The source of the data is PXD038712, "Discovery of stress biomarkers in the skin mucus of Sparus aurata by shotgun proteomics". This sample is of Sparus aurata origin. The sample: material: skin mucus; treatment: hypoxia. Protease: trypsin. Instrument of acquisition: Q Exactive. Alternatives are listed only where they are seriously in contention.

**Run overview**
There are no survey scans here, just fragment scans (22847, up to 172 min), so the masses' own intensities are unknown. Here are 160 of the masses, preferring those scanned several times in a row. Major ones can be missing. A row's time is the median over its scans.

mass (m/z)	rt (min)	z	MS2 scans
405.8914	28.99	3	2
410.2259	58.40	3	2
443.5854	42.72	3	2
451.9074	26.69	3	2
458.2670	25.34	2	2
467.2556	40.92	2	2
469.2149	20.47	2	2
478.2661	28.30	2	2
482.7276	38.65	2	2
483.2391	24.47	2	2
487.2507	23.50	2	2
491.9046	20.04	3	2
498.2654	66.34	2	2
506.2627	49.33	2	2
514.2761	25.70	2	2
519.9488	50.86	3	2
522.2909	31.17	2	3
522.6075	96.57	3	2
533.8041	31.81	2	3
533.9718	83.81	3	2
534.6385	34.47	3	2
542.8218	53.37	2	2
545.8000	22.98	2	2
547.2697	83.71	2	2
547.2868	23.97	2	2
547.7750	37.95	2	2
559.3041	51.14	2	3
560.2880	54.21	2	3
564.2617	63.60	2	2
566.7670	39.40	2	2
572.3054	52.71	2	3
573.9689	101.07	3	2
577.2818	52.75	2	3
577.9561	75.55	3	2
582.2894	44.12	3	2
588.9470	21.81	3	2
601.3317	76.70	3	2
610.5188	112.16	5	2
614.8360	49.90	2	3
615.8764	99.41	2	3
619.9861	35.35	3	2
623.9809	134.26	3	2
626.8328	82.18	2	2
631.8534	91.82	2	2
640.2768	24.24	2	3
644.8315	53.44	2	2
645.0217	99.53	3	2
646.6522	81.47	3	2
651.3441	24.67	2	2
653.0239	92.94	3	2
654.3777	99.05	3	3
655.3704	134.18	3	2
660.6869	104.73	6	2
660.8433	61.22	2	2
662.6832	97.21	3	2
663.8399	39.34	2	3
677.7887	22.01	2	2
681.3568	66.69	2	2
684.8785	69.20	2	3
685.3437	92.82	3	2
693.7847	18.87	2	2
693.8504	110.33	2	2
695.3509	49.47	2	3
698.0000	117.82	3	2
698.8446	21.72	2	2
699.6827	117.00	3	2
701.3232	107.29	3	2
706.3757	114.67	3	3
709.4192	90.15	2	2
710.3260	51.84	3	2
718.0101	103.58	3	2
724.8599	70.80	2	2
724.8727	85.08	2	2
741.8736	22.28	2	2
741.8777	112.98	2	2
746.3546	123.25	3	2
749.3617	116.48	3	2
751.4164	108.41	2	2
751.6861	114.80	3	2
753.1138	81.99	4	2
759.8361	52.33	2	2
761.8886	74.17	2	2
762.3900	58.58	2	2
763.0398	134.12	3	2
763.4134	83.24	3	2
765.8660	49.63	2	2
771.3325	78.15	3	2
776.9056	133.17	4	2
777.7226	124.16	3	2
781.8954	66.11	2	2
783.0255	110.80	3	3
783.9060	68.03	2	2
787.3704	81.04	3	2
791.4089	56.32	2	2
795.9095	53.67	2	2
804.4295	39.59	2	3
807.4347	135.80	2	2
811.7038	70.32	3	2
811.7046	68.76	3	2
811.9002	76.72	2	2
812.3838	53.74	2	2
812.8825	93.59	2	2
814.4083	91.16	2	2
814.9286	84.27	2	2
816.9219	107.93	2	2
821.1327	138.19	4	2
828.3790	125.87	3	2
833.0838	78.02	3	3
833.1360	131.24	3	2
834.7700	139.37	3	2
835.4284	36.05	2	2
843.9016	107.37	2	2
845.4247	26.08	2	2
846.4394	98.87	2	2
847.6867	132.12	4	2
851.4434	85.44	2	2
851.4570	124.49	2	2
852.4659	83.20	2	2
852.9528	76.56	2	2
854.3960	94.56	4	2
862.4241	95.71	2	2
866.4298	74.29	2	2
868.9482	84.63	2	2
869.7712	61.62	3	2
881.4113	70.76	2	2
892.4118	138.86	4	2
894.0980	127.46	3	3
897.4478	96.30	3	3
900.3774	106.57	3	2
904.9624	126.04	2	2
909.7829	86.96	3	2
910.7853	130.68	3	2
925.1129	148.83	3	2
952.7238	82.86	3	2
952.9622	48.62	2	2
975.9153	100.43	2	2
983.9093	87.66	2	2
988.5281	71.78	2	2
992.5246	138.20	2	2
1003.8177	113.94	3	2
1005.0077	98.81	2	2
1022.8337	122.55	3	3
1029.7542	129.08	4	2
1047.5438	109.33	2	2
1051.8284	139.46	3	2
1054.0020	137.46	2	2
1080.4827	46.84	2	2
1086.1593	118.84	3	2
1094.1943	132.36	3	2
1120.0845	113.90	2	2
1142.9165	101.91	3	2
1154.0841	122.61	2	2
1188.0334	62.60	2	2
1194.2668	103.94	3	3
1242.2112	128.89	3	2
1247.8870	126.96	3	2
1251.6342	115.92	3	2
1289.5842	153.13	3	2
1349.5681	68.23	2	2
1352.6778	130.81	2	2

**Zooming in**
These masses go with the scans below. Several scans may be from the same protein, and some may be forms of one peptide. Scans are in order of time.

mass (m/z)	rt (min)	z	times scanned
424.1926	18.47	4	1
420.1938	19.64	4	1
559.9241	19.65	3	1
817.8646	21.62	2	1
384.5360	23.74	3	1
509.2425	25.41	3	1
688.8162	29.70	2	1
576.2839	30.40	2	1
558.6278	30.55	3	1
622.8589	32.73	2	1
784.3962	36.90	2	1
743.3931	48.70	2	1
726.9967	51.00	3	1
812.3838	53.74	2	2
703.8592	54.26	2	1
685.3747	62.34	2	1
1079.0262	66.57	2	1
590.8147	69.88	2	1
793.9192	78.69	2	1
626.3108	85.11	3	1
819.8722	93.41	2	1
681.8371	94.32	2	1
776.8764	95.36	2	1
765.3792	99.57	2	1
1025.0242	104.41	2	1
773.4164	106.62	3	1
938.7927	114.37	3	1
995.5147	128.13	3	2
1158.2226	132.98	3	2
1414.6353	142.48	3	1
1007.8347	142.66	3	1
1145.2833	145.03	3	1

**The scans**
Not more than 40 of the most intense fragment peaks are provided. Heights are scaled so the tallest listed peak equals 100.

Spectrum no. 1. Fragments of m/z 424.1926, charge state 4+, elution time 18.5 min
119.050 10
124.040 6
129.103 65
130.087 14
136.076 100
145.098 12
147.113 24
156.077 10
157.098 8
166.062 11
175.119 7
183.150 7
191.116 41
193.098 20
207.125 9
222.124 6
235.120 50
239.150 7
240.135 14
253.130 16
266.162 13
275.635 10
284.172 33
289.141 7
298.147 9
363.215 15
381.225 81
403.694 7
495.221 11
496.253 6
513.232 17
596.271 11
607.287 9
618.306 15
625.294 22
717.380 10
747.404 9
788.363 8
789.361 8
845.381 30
Peak assignments:
147.113 → y1
284.172 → y2
381.225 → y3
191.116 → y3²⁺
496.253 → y4
625.294 → y5
788.363 → y6
845.381 → y7
129.103 → y1-H2O
130.087 → y1-NH3
266.162 → y2-H2O
363.215 → y3-H2O
607.287 → y5-H2O
239.150 → b2-H2O
240.135 → b2-NH3
513.232 → b5-NH3
207.125 → int(PH-CO)
235.120 → int(PH)
136.076 → Imm-Y
789.361 → y6 13C
Likeliest peptide: QKTDGM(ox)ATGYEDPHK (prob. 99%)
Protein: Heterogeneous nuclear ribonucleoprotein L (HNRNPL, A0A671URG9)

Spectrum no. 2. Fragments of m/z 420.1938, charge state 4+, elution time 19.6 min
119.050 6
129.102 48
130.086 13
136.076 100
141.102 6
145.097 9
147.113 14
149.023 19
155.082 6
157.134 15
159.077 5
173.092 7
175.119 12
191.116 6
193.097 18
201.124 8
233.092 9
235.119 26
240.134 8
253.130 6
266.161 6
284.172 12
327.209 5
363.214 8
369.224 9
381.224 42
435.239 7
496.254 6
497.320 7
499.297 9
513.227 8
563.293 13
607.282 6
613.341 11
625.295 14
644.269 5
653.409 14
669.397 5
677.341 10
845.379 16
Compared with scan 1, this peptide measures about 16.00 Da lighter. The peaks in common include that scan's y1, y2, y3, y3²⁺, y4, y5 and y7.
Peak assignments:
147.113 → y1
284.172 → y2
381.224 → y3
191.116 → y3²⁺
496.254 → y4
625.295 → y5
845.379 → y7
129.102 → y1-H2O
130.086 → y1-NH3
266.161 → y2-H2O
363.214 → y3-H2O
607.282 → y5-H2O
240.134 → b2-NH3
513.227 → b5-NH3
644.269 → b6-NH3
145.097 → int(AT-CO)
155.082 → int(AT-H2O)
159.077 → int(TG)
173.092 → int(AT)
235.119 → int(PH)
136.076 → Imm-Y
Likeliest peptide: QKTDGMATGYEDPHK (prob. 90%)
Protein: Heterogeneous nuclear ribonucleoprotein L (HNRNPL, A0A671URG9)

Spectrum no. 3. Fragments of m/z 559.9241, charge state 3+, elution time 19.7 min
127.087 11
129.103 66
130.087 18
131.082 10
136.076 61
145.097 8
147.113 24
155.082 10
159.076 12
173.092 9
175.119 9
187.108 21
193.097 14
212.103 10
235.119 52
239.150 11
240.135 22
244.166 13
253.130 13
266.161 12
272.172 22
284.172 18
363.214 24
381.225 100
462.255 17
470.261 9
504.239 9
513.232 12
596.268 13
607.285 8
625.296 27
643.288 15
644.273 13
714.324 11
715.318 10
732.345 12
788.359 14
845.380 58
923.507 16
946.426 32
The same neutral mass as scan 2, at another charge and at about the same time. The peaks in common include scan 2's y1, y2, y3, y5 and y7.
Peak assignments:
147.113 → y1
284.172 → y2
381.225 → y3
625.296 → y5
788.359 → y6
845.380 → y7
946.426 → y8
129.103 → y1-H2O
130.087 → y1-NH3
266.161 → y2-H2O
363.214 → y3-H2O
607.285 → y5-H2O
239.150 → b2-H2O
240.135 → b2-NH3
513.232 → b5-NH3
643.288 → b6-H2O
644.273 → b6-NH3
714.324 → b7-H2O
131.082 → int(TG-CO)
145.097 → int(AT-CO)
155.082 → int(AT-H2O)
159.076 → int(TG)
173.092 → int(AT)
235.119 → int(PH)
136.076 → Imm-Y
Likeliest peptide: QKTDGMATGYEDPHK (prob. 99%)
Protein: Heterogeneous nuclear ribonucleoprotein L (HNRNPL, A0A671URG9)

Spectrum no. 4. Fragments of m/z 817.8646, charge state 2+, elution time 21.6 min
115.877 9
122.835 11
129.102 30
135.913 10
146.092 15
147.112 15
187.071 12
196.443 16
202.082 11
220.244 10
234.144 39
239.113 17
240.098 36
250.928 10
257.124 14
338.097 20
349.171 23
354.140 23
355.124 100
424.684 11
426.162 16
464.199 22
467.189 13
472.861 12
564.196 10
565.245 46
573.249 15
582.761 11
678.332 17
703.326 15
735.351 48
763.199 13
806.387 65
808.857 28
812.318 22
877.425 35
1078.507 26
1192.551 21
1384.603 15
Peak assignments:
147.112 → y1
234.144 → y2
349.171 → y3
464.199 → y4
565.245 → y5
678.332 → y6
735.351 → y7
806.387 → y8
877.425 → y9
1078.507 → y11
1192.551 → y12
257.124 → b2
129.102 → y1-H2O
239.113 → b2-H2O
240.098 → b2-NH3
354.140 → b3-H2O
355.124 → b3-NH3
426.162 → b4-NH3
812.318 → b8-NH3
808.857 → p-H2O²⁺
187.071 → int(DA)
202.082 → int(NS)
Likeliest peptide: QQDANSNAAGLTDDSK (prob. 99%)
Protein: Dual E2 ubiquitin-conjugating enzyme/E3 ubiquitin-protein ligase BIRC6 (BIRC6, A0A671VE82)

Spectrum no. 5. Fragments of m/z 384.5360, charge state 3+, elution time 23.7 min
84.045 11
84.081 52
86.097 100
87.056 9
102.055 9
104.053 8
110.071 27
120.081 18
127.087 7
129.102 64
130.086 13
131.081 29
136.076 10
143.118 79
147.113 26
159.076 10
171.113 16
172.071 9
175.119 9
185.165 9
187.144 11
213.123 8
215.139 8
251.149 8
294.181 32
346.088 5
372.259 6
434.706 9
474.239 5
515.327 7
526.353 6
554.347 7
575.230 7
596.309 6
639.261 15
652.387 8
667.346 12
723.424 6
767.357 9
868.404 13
Peak assignments:
147.113 → y1
294.181 → y2
639.261 → y5
767.357 → y6
868.404 → y7
434.706 → y7²⁺
171.113 → b2
129.102 → y1-H2O
130.086 → y1-NH3
143.118 → a2
187.144 → int(IT-CO)
215.139 → int(IT)
346.088 → int(DDD)
84.081 → Imm-K-NH3
86.097 → Imm-L/I
120.081 → Imm-F
Likeliest peptide: AVITKDDDFK (prob. 99%)
Protein: Bifunctional glutamate/proline--tRNA ligase (EPRS1, A0A671YUF6)

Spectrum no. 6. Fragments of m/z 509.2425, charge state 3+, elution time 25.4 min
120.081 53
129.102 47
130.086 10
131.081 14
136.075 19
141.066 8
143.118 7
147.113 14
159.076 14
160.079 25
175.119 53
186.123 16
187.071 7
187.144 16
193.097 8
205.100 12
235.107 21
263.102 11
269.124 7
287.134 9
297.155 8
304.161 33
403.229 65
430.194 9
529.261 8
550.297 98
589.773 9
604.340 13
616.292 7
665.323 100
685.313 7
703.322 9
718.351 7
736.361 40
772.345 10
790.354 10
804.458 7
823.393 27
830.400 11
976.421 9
Peak assignments:
175.119 → y1
304.161 → y2
403.229 → y3
550.297 → y4
665.323 → y5
736.361 → y6
823.393 → y7
685.313 → y12²⁺
529.261 → b5
616.292 → b6
703.322 → b7
790.354 → b8
976.421 → b10
287.134 → y2-NH3
718.351 → y6-H2O
772.345 → b8-H2O
129.102 → a2
131.081 → int(SA-CO)
141.066 → int(SA-H2O)
159.076 → int(SA)
186.123 → int(GK)
187.071 → int(AD)
235.107 → int(DF-CO)
263.102 → int(DF)
430.194 → int(GKED)
120.081 → Imm-F
Likeliest peptide: VGKEDSSSADFVER (prob. 99%)
Protein: Sorting nexin-1 (SNX1, A0A671VPE9)

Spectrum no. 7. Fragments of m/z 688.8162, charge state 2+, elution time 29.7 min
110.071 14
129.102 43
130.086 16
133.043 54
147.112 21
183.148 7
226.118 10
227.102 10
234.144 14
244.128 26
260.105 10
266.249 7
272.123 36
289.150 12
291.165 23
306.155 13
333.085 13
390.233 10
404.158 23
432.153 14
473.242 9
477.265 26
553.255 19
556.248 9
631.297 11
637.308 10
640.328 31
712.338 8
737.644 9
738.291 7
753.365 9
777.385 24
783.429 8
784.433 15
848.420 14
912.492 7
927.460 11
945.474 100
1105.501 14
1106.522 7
Peak assignments:
147.112 → y1
234.144 → y2
291.165 → y3
390.233 → y4
477.265 → y5
640.328 → y6
777.385 → y7
848.420 → y8
945.474 → y9
473.242 → y9²⁺
1105.501 → y10
553.255 → y10²⁺
631.297 → y12²⁺
272.123 → b3
432.153 → b4
129.102 → y1-H2O
130.086 → y1-NH3
927.460 → y9-H2O
244.128 → a3
404.158 → a4
260.105 → int(VC(cam))
306.155 → int(PAH)
556.248 → int(PAHYS)
110.071 → Imm-H
133.043 → Imm-C(cam)
Likeliest peptide: N(deam)GVC(cam)PAHYSVGSK (prob. 99%)
Protein: Small ribosomal subunit protein eS19 (rps19, A0A671WR01)

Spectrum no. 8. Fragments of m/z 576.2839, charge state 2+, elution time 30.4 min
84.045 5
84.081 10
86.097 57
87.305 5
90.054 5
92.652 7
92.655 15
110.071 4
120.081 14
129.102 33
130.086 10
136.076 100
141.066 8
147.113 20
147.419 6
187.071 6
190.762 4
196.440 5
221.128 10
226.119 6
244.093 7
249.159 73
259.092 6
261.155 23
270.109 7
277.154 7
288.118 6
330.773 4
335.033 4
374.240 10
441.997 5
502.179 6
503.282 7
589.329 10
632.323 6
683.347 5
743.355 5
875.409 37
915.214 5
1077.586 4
Peak assignments:
147.113 → y1
261.155 → y2
374.240 → y3
503.282 → y4
632.323 → y5
875.409 → y7
277.154 → b2
129.102 → y1-H2O
130.086 → y1-NH3
743.355 → y6-NH3
249.159 → a2
244.093 → int(DQ)
259.092 → int(EE)
502.179 → int(DQEE)
84.045 → Imm-E-H2O
84.081 → Imm-K-NH3
86.097 → Imm-L/I
136.076 → Imm-Y
Likeliest peptide: YIDQEELNK (prob. 95%)
Protein: Heat shock protein 90, alpha (cytosolic), class B member 1 (HSP90AB1, A0A671UEE4)

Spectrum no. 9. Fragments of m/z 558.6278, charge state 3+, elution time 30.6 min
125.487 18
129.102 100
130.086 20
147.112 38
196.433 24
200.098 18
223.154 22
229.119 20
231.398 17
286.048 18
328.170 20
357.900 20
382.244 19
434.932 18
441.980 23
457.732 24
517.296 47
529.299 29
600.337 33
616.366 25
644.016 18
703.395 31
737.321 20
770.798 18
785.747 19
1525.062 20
Peak assignments:
147.112 → y1
517.296 → y4
616.366 → y5
703.395 → y6
529.299 → b5
600.337 → b6
129.102 → y1-H2O
130.086 → y1-NH3
382.244 → b4-H2O
Likeliest peptide: ASKLEAENQSVEQLK (prob. 90%)
Protein: Ribosome binding protein 1a (RRBP1, A0A671YV38)

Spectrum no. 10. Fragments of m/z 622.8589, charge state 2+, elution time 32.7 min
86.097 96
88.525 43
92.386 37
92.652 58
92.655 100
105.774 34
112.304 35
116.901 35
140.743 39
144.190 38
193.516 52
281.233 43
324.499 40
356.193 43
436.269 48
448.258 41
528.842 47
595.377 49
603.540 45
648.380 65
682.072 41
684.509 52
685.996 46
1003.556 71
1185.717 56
Peak assignments:
648.380 → y5
1003.556 → y8
356.193 → b3
436.269 → y7-H2O²⁺
86.097 → Imm-L/I
Likeliest peptide: IQNIQPFTKR (prob. 90%)
Protein: Signal transducer and activator of transcription (stat6, A0A671XTV0)

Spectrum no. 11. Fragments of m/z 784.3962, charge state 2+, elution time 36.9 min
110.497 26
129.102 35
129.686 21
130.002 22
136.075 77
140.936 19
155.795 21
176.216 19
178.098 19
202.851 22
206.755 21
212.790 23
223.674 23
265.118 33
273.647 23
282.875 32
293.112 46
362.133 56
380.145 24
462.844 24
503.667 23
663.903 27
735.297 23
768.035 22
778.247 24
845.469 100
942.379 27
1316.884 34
Peak assignments:
845.469 → y8
293.112 → b2
380.145 → b3
129.102 → y1-H2O
362.133 → b3-H2O
265.118 → a2
136.075 → Imm-Y
Likeliest peptide: YESLTEPTKLDSGK (prob. 60%)
Protein: Heat shock protein 90, alpha (cytosolic), class B member 1 (HSP90AB1, A0A671UEE4), if the peptide is right

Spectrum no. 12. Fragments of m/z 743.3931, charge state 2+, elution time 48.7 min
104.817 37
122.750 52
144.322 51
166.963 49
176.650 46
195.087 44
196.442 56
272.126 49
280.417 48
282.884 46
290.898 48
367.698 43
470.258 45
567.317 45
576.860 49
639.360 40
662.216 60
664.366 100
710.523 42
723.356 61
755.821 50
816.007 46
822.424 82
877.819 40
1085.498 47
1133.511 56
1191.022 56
Peak assignments:
470.258 → y4
567.317 → y5
664.366 → y6
195.087 → b2
723.356 → b7
822.424 → b8
Likeliest peptide: HGPNGFIVPPPPEK (prob. 90%)
Protein: Sorting nexin-1 (SNX1, A0A671VPE9)

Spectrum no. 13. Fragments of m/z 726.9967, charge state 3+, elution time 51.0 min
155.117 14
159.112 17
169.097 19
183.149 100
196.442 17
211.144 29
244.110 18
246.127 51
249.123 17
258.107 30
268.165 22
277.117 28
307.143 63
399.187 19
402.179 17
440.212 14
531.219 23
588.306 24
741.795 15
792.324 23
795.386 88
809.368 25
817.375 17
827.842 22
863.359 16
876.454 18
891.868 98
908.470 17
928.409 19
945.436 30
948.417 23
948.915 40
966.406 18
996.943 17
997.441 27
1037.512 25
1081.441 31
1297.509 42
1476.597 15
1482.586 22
Peak assignments:
307.143 → y2
966.406 → y7
1081.441 → y8
1297.509 → y10
1482.586 → y12
741.795 → y12²⁺
792.324 → y13²⁺
827.842 → y14²⁺
863.359 → y15²⁺
891.868 → y16²⁺
948.417 → y17²⁺
996.943 → y18²⁺
169.097 → b2-H2O
928.409 → b18-NH3²⁺
159.112 → a2
268.165 → int(PLG)
948.915 → y17²⁺ 13C
997.441 → y18²⁺ 13C
Likeliest peptide: VSPLGAATNASEDQMERDC(cam)K (prob. 99%)
Protein: Aminopeptidase like 1 (NPEPL1, A0A671YI76)

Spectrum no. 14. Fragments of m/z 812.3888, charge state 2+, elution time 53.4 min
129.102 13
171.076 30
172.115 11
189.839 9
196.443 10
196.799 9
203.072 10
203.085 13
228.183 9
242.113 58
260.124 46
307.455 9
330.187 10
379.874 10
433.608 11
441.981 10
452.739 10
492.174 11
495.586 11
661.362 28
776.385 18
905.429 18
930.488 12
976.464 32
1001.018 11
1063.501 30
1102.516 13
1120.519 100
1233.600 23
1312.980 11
Peak assignments:
661.362 → y6
776.385 → y7
905.429 → y8
976.464 → y9
1063.501 → y10
1120.519 → y11
1233.600 → y12
260.124 → b3
1102.516 → y11-H2O
171.076 → b2-H2O
242.113 → b3-H2O
203.085 → int(AM)
Likeliest peptide: STAMLGSAEDNTALSR (prob. 99%)
Protein: Sorting nexin-1 (SNX1, A0A671VPE9)

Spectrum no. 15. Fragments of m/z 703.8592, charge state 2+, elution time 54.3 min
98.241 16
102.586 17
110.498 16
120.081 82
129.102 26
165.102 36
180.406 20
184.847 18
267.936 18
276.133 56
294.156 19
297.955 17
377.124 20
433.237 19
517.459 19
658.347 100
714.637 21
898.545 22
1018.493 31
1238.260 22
Peak assignments:
433.237 → y4
658.347 → y6
1018.493 → y9
276.133 → b2
129.102 → y1-H2O
120.081 → Imm-F
Likeliest peptide: FQLC(cam)TVPQTGQK (prob. 90%)
Protein: Cold shock domain-containing protein E1 (CSDE1, A0A671Y4G4)

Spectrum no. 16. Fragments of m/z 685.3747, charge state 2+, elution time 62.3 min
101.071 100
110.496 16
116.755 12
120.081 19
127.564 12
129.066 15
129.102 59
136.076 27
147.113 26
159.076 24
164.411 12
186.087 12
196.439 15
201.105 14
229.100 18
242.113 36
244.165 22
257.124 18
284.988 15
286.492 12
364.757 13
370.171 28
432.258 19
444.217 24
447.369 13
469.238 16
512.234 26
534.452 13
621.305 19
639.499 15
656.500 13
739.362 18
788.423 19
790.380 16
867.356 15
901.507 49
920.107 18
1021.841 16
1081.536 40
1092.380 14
Peak assignments:
147.113 → y1
432.258 → y3
788.423 → y6
901.507 → y7
242.113 → b2
370.171 → b3
469.238 → b4
129.102 → y1-H2O
101.071 → Imm-Q
Likeliest peptide: (ac)-AQQVIQLDREK (prob. 99%)
Protein: Tripartite motif-containing protein 16-like (LOC115593625, A0A671Y2N3)

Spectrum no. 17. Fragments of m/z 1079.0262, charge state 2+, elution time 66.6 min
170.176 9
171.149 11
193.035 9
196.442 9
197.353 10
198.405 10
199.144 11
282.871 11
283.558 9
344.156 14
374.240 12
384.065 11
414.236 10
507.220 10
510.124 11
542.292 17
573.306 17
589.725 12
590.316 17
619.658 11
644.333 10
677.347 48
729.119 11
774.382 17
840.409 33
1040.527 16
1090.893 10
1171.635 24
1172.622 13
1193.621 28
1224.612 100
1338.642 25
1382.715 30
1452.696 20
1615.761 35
Peak assignments:
374.240 → y3
590.316 → y5
677.347 → y6
840.409 → y7
1040.527 → y9
1224.612 → y11
1452.696 → y13
1615.761 → y14
199.144 → b2
414.236 → b4
542.292 → b5
171.149 → a2
344.156 → int(TNQ)
507.220 → int(TNQY)
Likeliest peptide: VVTNQYNNPSSLYSSENIK (prob. 99%)
Protein: PDZ and LIM domain 1 (elfin) (PDLIM1, A0A671XU00)

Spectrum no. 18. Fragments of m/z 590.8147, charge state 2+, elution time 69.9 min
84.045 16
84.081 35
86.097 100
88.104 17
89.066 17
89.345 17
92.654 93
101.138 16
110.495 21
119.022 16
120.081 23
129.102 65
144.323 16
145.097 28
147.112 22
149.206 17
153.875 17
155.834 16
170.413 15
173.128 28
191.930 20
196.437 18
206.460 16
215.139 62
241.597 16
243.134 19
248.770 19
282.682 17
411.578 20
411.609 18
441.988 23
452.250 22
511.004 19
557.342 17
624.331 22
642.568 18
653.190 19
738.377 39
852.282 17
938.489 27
Peak assignments:
147.112 → y1
452.250 → y4
624.331 → y6
738.377 → y7
938.489 → y9
243.134 → b2
129.102 → y1-H2O
215.139 → a2
84.045 → Imm-E-H2O
84.081 → Imm-K-NH3
86.097 → Imm-L/I
120.081 → Imm-F
Likeliest peptide: ELSLNTASFAK (prob. 99%)
Protein: Sorting nexin-1 (SNX1, A0A671VPE9)

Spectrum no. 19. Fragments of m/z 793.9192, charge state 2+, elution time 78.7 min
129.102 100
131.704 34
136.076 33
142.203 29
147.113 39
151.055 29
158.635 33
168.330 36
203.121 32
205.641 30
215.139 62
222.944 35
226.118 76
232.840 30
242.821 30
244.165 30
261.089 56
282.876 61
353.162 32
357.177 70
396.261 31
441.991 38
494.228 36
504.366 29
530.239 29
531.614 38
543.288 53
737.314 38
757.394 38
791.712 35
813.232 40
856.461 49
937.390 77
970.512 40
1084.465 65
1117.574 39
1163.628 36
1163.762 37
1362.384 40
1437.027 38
Peak assignments:
757.394 → y6
856.461 → y7
970.512 → y8
1117.574 → y9
357.177 → b3
Likeliest peptide: IQDIFNVTPQQQR (prob. 90%)
Protein: E3 ubiquitin-protein ligase UHRF (UHRF2, A0A671YCG4)
Probably mixed in: ELMEFAENESMEK [z=2] - y1 147.113, y4 494.228, y6 737.314, y8 937.390, y9 1084.465

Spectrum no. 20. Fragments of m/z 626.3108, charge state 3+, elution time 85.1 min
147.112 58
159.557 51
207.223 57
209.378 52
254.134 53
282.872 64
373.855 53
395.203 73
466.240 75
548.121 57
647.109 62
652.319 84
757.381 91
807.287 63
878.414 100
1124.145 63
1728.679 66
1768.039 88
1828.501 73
Peak assignments:
395.203 → y3
466.240 → y4
652.319 → y5
878.414 → y7
757.381 → b7
Likeliest peptide: GETARLEIEPEWAYGR (prob. 90%)
Protein: peptidylprolyl isomerase (FKBP3, A0A671YNT9)

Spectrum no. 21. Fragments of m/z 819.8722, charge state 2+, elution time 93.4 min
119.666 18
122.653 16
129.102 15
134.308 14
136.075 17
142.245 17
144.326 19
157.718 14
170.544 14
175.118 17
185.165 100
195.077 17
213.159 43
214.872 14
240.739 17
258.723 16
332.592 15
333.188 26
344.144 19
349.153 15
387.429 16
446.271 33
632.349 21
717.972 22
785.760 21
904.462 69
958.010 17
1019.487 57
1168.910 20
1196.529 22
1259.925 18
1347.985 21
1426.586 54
Peak assignments: none
Likeliest peptide: none found

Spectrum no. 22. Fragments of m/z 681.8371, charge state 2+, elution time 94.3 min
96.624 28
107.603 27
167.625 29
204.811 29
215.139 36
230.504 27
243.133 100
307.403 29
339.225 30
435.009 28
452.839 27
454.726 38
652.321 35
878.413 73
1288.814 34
Relative to scan 20, this peptide measures about 514.25 Da lighter. The peaks in common include scan 20's y5 and y7. Shifted by that mass: scan 20's b7 to 243.133 (b2 here).
Peak assignments:
652.321 → y5
878.413 → y7
243.133 → b2
215.139 → a2
Likeliest peptide: LEIEPEWAYGR (prob. 90%)
Protein: peptidylprolyl isomerase (FKBP3, A0A671YNT9)

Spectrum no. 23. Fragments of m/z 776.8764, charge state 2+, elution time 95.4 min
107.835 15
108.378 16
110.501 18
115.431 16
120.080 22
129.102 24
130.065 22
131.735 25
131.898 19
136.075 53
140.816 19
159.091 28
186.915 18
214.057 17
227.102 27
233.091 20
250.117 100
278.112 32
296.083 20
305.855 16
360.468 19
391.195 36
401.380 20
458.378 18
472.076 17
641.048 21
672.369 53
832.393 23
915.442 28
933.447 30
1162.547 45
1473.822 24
Peak assignments:
672.369 → y5
832.393 → y6
933.447 → y7
1162.547 → y9
278.112 → b2
391.195 → b3
129.102 → y1-H2O
915.442 → y7-H2O
250.117 → a2
227.102 → int(PE)
136.075 → Imm-Y
159.091 → Imm-W
Likeliest peptide: NYLTQTC(cam)PEWLK (prob. 90%)
Protein: Ig-like domain-containing protein (A0A671XNF0)

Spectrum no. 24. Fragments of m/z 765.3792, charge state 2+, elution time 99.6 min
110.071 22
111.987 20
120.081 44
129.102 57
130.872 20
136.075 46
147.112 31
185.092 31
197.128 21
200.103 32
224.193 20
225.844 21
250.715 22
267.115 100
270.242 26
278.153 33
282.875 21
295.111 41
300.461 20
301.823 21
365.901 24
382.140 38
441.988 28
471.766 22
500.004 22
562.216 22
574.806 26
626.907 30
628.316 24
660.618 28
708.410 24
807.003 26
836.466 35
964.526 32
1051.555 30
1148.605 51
Peak assignments:
147.112 → y1
278.153 → y2
708.410 → y6
836.466 → y8
964.526 → y9
1051.555 → y10
1148.605 → y11
574.806 → y11²⁺
295.111 → b2
382.140 → b3
129.102 → y1-H2O
267.115 → a2
185.092 → int(SP)
200.103 → int(QA)
120.081 → Imm-F
136.075 → Imm-Y
Likeliest peptide: MYSPSQAGAFVLMK (prob. 99%)
Protein: Stress-70 protein, mitochondrial (HSPA9, A0A671VRA1)

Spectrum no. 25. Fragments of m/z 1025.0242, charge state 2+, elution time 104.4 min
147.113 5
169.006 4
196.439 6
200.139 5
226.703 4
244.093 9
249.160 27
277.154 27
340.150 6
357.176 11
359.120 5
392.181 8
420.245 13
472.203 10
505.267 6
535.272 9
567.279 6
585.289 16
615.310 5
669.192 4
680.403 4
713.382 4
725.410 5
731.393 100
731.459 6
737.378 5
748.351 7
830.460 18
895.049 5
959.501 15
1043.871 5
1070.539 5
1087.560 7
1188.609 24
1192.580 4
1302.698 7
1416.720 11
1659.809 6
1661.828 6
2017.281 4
Peak assignments:
147.113 → y1
420.245 → y4
535.272 → y5
731.393 → y7
830.460 → y8
959.501 → y9
1087.560 → y10
1188.609 → y11
1416.720 → y13
1659.809 → y15
277.154 → b2
505.267 → b4
748.351 → b6
713.382 → y7-H2O
1070.539 → y10-NH3
615.310 → b5-H2O
249.160 → a2
244.093 → int(DQ)
357.176 → int(LDQ)
359.120 → int(DQD)
392.181 → int(YLD)
472.203 → int(LDQD)
585.289 → int(PVDSSV)
Likeliest peptide: LYLDQDLTQEVPVDSSVK (prob. 99%)
Protein: Isoleucine--tRNA ligase, cytoplasmic (IARS1, A0A671U5C9)

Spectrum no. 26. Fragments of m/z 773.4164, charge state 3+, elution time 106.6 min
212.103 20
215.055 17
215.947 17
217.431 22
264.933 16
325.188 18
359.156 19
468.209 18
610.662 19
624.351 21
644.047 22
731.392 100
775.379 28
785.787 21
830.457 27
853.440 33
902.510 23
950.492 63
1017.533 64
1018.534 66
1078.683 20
Against scan 25, the neutral mass is about 269.19 Da heavier. Recurring here: scan 25's y7 and y8. Moved by the same mass: that scan's b6 to 1017.533 (b8 here).
Peak assignments:
731.392 → y7
830.457 → y8
902.510 → b7
1017.533 → b8
359.156 → int(TQE)
1018.534 → b8 13C
Likeliest peptide: LRLYLDQDLTQEVPVDSSVK (prob. 60%)
Protein: Isoleucine--tRNA ligase, cytoplasmic (IARS1, A0A671U5C9), if the peptide is right

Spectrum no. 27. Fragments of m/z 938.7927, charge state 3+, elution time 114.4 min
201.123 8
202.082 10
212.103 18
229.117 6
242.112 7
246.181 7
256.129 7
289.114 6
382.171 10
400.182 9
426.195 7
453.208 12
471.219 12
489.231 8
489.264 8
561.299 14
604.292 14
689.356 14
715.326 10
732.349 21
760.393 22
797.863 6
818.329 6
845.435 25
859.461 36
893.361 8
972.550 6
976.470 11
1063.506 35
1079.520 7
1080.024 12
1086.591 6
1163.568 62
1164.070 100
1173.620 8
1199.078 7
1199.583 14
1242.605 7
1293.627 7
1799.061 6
Peak assignments:
561.299 → y5
689.356 → y6
760.393 → y7
859.461 → y8
972.550 → y9
1086.591 → y10
1173.620 → y11
1079.520 → y21²⁺
1163.568 → y23²⁺
1199.078 → y24²⁺
1242.605 → y25²⁺
489.231 → b6
212.103 → b3-H2O
400.182 → b5-H2O
471.219 → b6-H2O
256.129 → int(SAP)
1080.024 → y21²⁺ 13C
1164.070 → y23²⁺ 13C
1199.583 → y24²⁺ 13C
Likeliest peptide: AASTSAPAPASTSSGDLFSNIVAQGETVR plus a sodium ion in place of a proton (+21.982 Da), site not determined (prob. 40%)
Protein: Bifunctional glutamate/proline--tRNA ligase (EPRS1, A0A671YUF6), if the peptide is right

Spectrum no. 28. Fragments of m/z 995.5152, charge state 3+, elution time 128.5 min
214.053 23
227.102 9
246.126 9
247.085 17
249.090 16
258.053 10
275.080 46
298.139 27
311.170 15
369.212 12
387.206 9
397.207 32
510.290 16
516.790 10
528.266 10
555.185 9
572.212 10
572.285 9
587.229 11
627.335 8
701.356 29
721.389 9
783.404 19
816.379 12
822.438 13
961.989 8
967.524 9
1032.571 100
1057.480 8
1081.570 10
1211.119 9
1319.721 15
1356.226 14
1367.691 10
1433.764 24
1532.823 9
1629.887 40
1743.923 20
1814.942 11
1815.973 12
Peak assignments:
721.389 → y6
822.438 → y7
1032.571 → y9
516.790 → y9²⁺
1319.721 → y12
1433.764 → y13
1532.823 → y14
1629.887 → y15
1743.923 → y16
275.080 → b2
572.212 → b5
1057.480 → b9
258.053 → b2-NH3
555.185 → b5-NH3
247.085 → a2
227.102 → int(PE)
298.139 → int(PEA)
311.170 → int(NPV)
387.206 → int(IC(cam)I)
397.207 → int(PEAV)
510.290 → int(PEAVI)
528.266 → int(PITSE)
627.335 → int(PITSEV)
Likeliest peptide: NC(cam)PEAVIC(cam)IIANPVNSTVPITSEVMKK (prob. 90%)
Protein: Malate dehydrogenase (MDH2, A0A671X6Z0)

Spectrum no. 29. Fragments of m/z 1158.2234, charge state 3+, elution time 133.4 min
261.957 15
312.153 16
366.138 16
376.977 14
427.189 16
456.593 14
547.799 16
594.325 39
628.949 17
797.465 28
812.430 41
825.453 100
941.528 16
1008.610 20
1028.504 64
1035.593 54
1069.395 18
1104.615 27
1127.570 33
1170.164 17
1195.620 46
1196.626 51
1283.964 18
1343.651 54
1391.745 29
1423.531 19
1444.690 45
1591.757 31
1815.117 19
Peak assignments:
594.325 → y5
812.430 → y7
1028.504 → y9
1127.570 → y10
1343.651 → y12
1444.690 → y13
1591.757 → y14
825.453 → b7
1035.593 → b9
1195.620 → b10
1391.745 → b12
797.465 → a7
312.153 → int(PVD)
1196.626 → b10 13C
Likeliest peptide: IIQRDQAPIC(cam)PVDASGC(cam)FTSEVTDFAGQYVK (prob. 90%)
Protein: Isoleucine--tRNA ligase, cytoplasmic (IARS1, A0A671U5C9)

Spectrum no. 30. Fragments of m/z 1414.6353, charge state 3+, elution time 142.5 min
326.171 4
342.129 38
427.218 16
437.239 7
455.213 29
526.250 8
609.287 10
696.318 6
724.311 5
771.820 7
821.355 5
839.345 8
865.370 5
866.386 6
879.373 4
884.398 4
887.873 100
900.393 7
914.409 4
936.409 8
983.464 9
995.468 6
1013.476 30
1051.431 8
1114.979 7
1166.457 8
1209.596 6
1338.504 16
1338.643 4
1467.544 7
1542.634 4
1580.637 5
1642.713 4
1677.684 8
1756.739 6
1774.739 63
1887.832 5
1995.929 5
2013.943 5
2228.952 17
Peak assignments:
865.370 → y7
936.409 → y8
1051.431 → y9
1166.457 → y10
1338.504 → y12
1467.544 → y13
1580.637 → y14
1677.684 → y15
839.345 → y15²⁺
1774.739 → y16
887.873 → y16²⁺
1887.832 → y17
2228.952 → y20
1114.979 → y20²⁺
914.409 → b9
1013.476 → b10
1209.596 → b12
1338.643 → b13
2013.943 → b20
1756.739 → y16-H2O
879.373 → y16-NH3²⁺
995.468 → b10-H2O
1995.929 → b20-H2O
326.171 → int(PVE)
342.129 → int(PDE)
437.239 → int(EIPP)
455.213 → int(PVEE)
526.250 → int(PVEEA)
609.287 → int(PPLEGD)
Likeliest peptide: LGLGIDDDDVPVEEATSTSVPDEIPPLEGDDDASRMEEVD (prob. 90%)
Protein: Heat shock protein 90, alpha (cytosolic), class B member 1 (HSP90AB1, A0A671UEE4)

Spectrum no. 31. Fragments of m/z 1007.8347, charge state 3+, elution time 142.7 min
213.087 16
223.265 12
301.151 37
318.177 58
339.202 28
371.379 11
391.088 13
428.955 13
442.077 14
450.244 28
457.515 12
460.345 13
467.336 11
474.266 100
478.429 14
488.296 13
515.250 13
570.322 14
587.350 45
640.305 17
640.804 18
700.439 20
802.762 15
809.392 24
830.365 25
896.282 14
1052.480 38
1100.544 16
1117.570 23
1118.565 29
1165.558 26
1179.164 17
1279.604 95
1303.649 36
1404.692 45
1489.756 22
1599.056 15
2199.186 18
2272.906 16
Peak assignments:
318.177 → y3
474.266 → y5
587.350 → y6
700.439 → y7
1117.570 → y10
1303.649 → y11
1404.692 → y12
450.244 → b5
809.392 → b8
1052.480 → b10
1165.558 → b11
1279.604 → b12
640.305 → b12²⁺
1489.756 → b14
301.151 → y3-NH3
570.322 → y6-NH3
1100.544 → y10-NH3
339.202 → int(PLQ)
640.804 → b12²⁺ 13C
1118.565 → y10 13C
Likeliest peptide: AAIGHPFDENLNPLQTWC(cam)EQLLGVNGK (prob. 99%)
Protein: Signal transducer and activator of transcription (stat6, A0A671XTV0)

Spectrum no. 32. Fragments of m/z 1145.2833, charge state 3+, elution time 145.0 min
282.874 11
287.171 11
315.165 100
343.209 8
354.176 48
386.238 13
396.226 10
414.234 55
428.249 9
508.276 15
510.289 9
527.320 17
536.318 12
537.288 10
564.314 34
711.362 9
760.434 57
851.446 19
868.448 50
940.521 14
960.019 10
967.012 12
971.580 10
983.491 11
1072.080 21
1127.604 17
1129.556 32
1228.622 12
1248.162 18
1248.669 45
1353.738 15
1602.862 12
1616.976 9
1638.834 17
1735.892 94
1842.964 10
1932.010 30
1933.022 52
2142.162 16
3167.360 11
Peak assignments:
343.209 → y3
537.288 → y5
851.446 → y9
1129.556 → y11
1228.622 → y12
1638.834 → y16
1735.892 → y17
868.448 → y17²⁺
1932.010 → y19
2142.162 → y21
1248.162 → y25²⁺
315.165 → b3
414.234 → b4
527.320 → b5
396.226 → b4-H2O
510.289 → b5-NH3
711.362 → b7-H2O
287.171 → a3
386.238 → a4
354.176 → int(PGAQ)
508.276 → int(PPELA)
564.314 → int(PIPGAQ)
1248.669 → y25²⁺ 13C
1933.022 → y19 13C
Likeliest peptide: SNLVISDPIPGAQPLPVPPELAVFMGSGLGHPAR (prob. 90%)
Protein: BAR/IMD domain-containing adapter protein 2 (BAIAP2, A0A671Z0D5)

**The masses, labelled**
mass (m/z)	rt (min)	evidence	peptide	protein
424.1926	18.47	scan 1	QKTDGM(ox)ATGYEDPHK	HNRNPL
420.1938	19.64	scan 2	QKTDGMATGYEDPHK	HNRNPL
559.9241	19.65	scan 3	QKTDGMATGYEDPHK	HNRNPL
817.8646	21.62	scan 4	QQDANSNAAGLTDDSK	BIRC6
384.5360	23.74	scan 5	AVITKDDDFK	EPRS1
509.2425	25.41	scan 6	VGKEDSSSADFVER	SNX1
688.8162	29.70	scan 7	N(deam)GVC(cam)PAHYSVGSK	rps19
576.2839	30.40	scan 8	YIDQEELNK	HSP90AB1
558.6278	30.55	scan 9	ASKLEAENQSVEQLK	RRBP1
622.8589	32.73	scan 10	IQNIQPFTKR	stat6
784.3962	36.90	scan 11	YESLTEPTKLDSGK (uncertain)	HSP90AB1, if the peptide is right
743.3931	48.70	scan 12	HGPNGFIVPPPPEK	SNX1
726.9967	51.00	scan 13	VSPLGAATNASEDQMERDC(cam)K	NPEPL1
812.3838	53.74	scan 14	STAMLGSAEDNTALSR	SNX1
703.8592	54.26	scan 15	FQLC(cam)TVPQTGQK	CSDE1
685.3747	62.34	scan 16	(ac)-AQQVIQLDREK	Tripartite motif-containing protein 16-like (A0A671Y2N3)
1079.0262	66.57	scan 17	VVTNQYNNPSSLYSSENIK	PDLIM1
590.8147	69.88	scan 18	ELSLNTASFAK	SNX1
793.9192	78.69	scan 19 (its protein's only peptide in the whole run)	IQDIFNVTPQQQR	UHRF2 (rests on one peptide)
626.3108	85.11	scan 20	GETARLEIEPEWAYGR	FKBP3
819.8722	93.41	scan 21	not assigned	-
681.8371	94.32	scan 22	LEIEPEWAYGR	FKBP3
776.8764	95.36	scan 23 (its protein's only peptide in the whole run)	NYLTQTC(cam)PEWLK	Ig-like domain-containing protein (A0A671XNF0) (rests on one peptide)
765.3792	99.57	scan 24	MYSPSQAGAFVLMK	HSPA9
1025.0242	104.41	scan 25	LYLDQDLTQEVPVDSSVK	IARS1
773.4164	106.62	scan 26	LRLYLDQDLTQEVPVDSSVK (uncertain)	IARS1, if the peptide is right
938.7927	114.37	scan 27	AASTSAPAPASTSSGDLFSNIVAQGETVR plus a sodium ion in place of a proton (+21.982 Da), site not determined (only a guess)	EPRS1, if the peptide is right
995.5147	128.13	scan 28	NC(cam)PEAVIC(cam)IIANPVNSTVPITSEVMKK	MDH2
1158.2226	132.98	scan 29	IIQRDQAPIC(cam)PVDASGC(cam)FTSEVTDFAGQYVK	IARS1
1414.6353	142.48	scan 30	LGLGIDDDDVPVEEATSTSVPDEIPPLEGDDDASRMEEVD	HSP90AB1
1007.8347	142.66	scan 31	AAIGHPFDENLNPLQTWC(cam)EQLLGVNGK	stat6
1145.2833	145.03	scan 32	SNLVISDPIPGAQPLPVPPELAVFMGSGLGHPAR	BAIAP2

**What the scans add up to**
- Scans 6, 12, 14 and 18: 4 peptides of Sorting nexin-1 (SNX1, A0A671VPE9). These scans cover residues 490-503, 513-526 and 628-654 of its 811 residues.
- Scans 8 and 30: 2 peptides of Heat shock protein 90, alpha (cytosolic), class B member 1 (HSP90AB1, A0A671UEE4). These scans cover residues 333-341 and 743-782 of its 782 residues. Scan 11 may belong here too.
- Scans 10 and 31: 2 peptides of Signal transducer and activator of transcription (stat6, A0A671XTV0). These scans cover residues 246-272 and 608-617 of its 759 residues.
- Scans 20 and 22: 2 peptides of peptidylprolyl isomerase (FKBP3, A0A671YNT9). These scans cover residues 183-198 of its 222 residues.
- Scans 25 and 29: 2 peptides of Isoleucine--tRNA ligase, cytoplasmic (IARS1, A0A671U5C9). These scans cover residues 367-397 and 1259-1276 of its 1294 residues. Scan 26 may belong here too.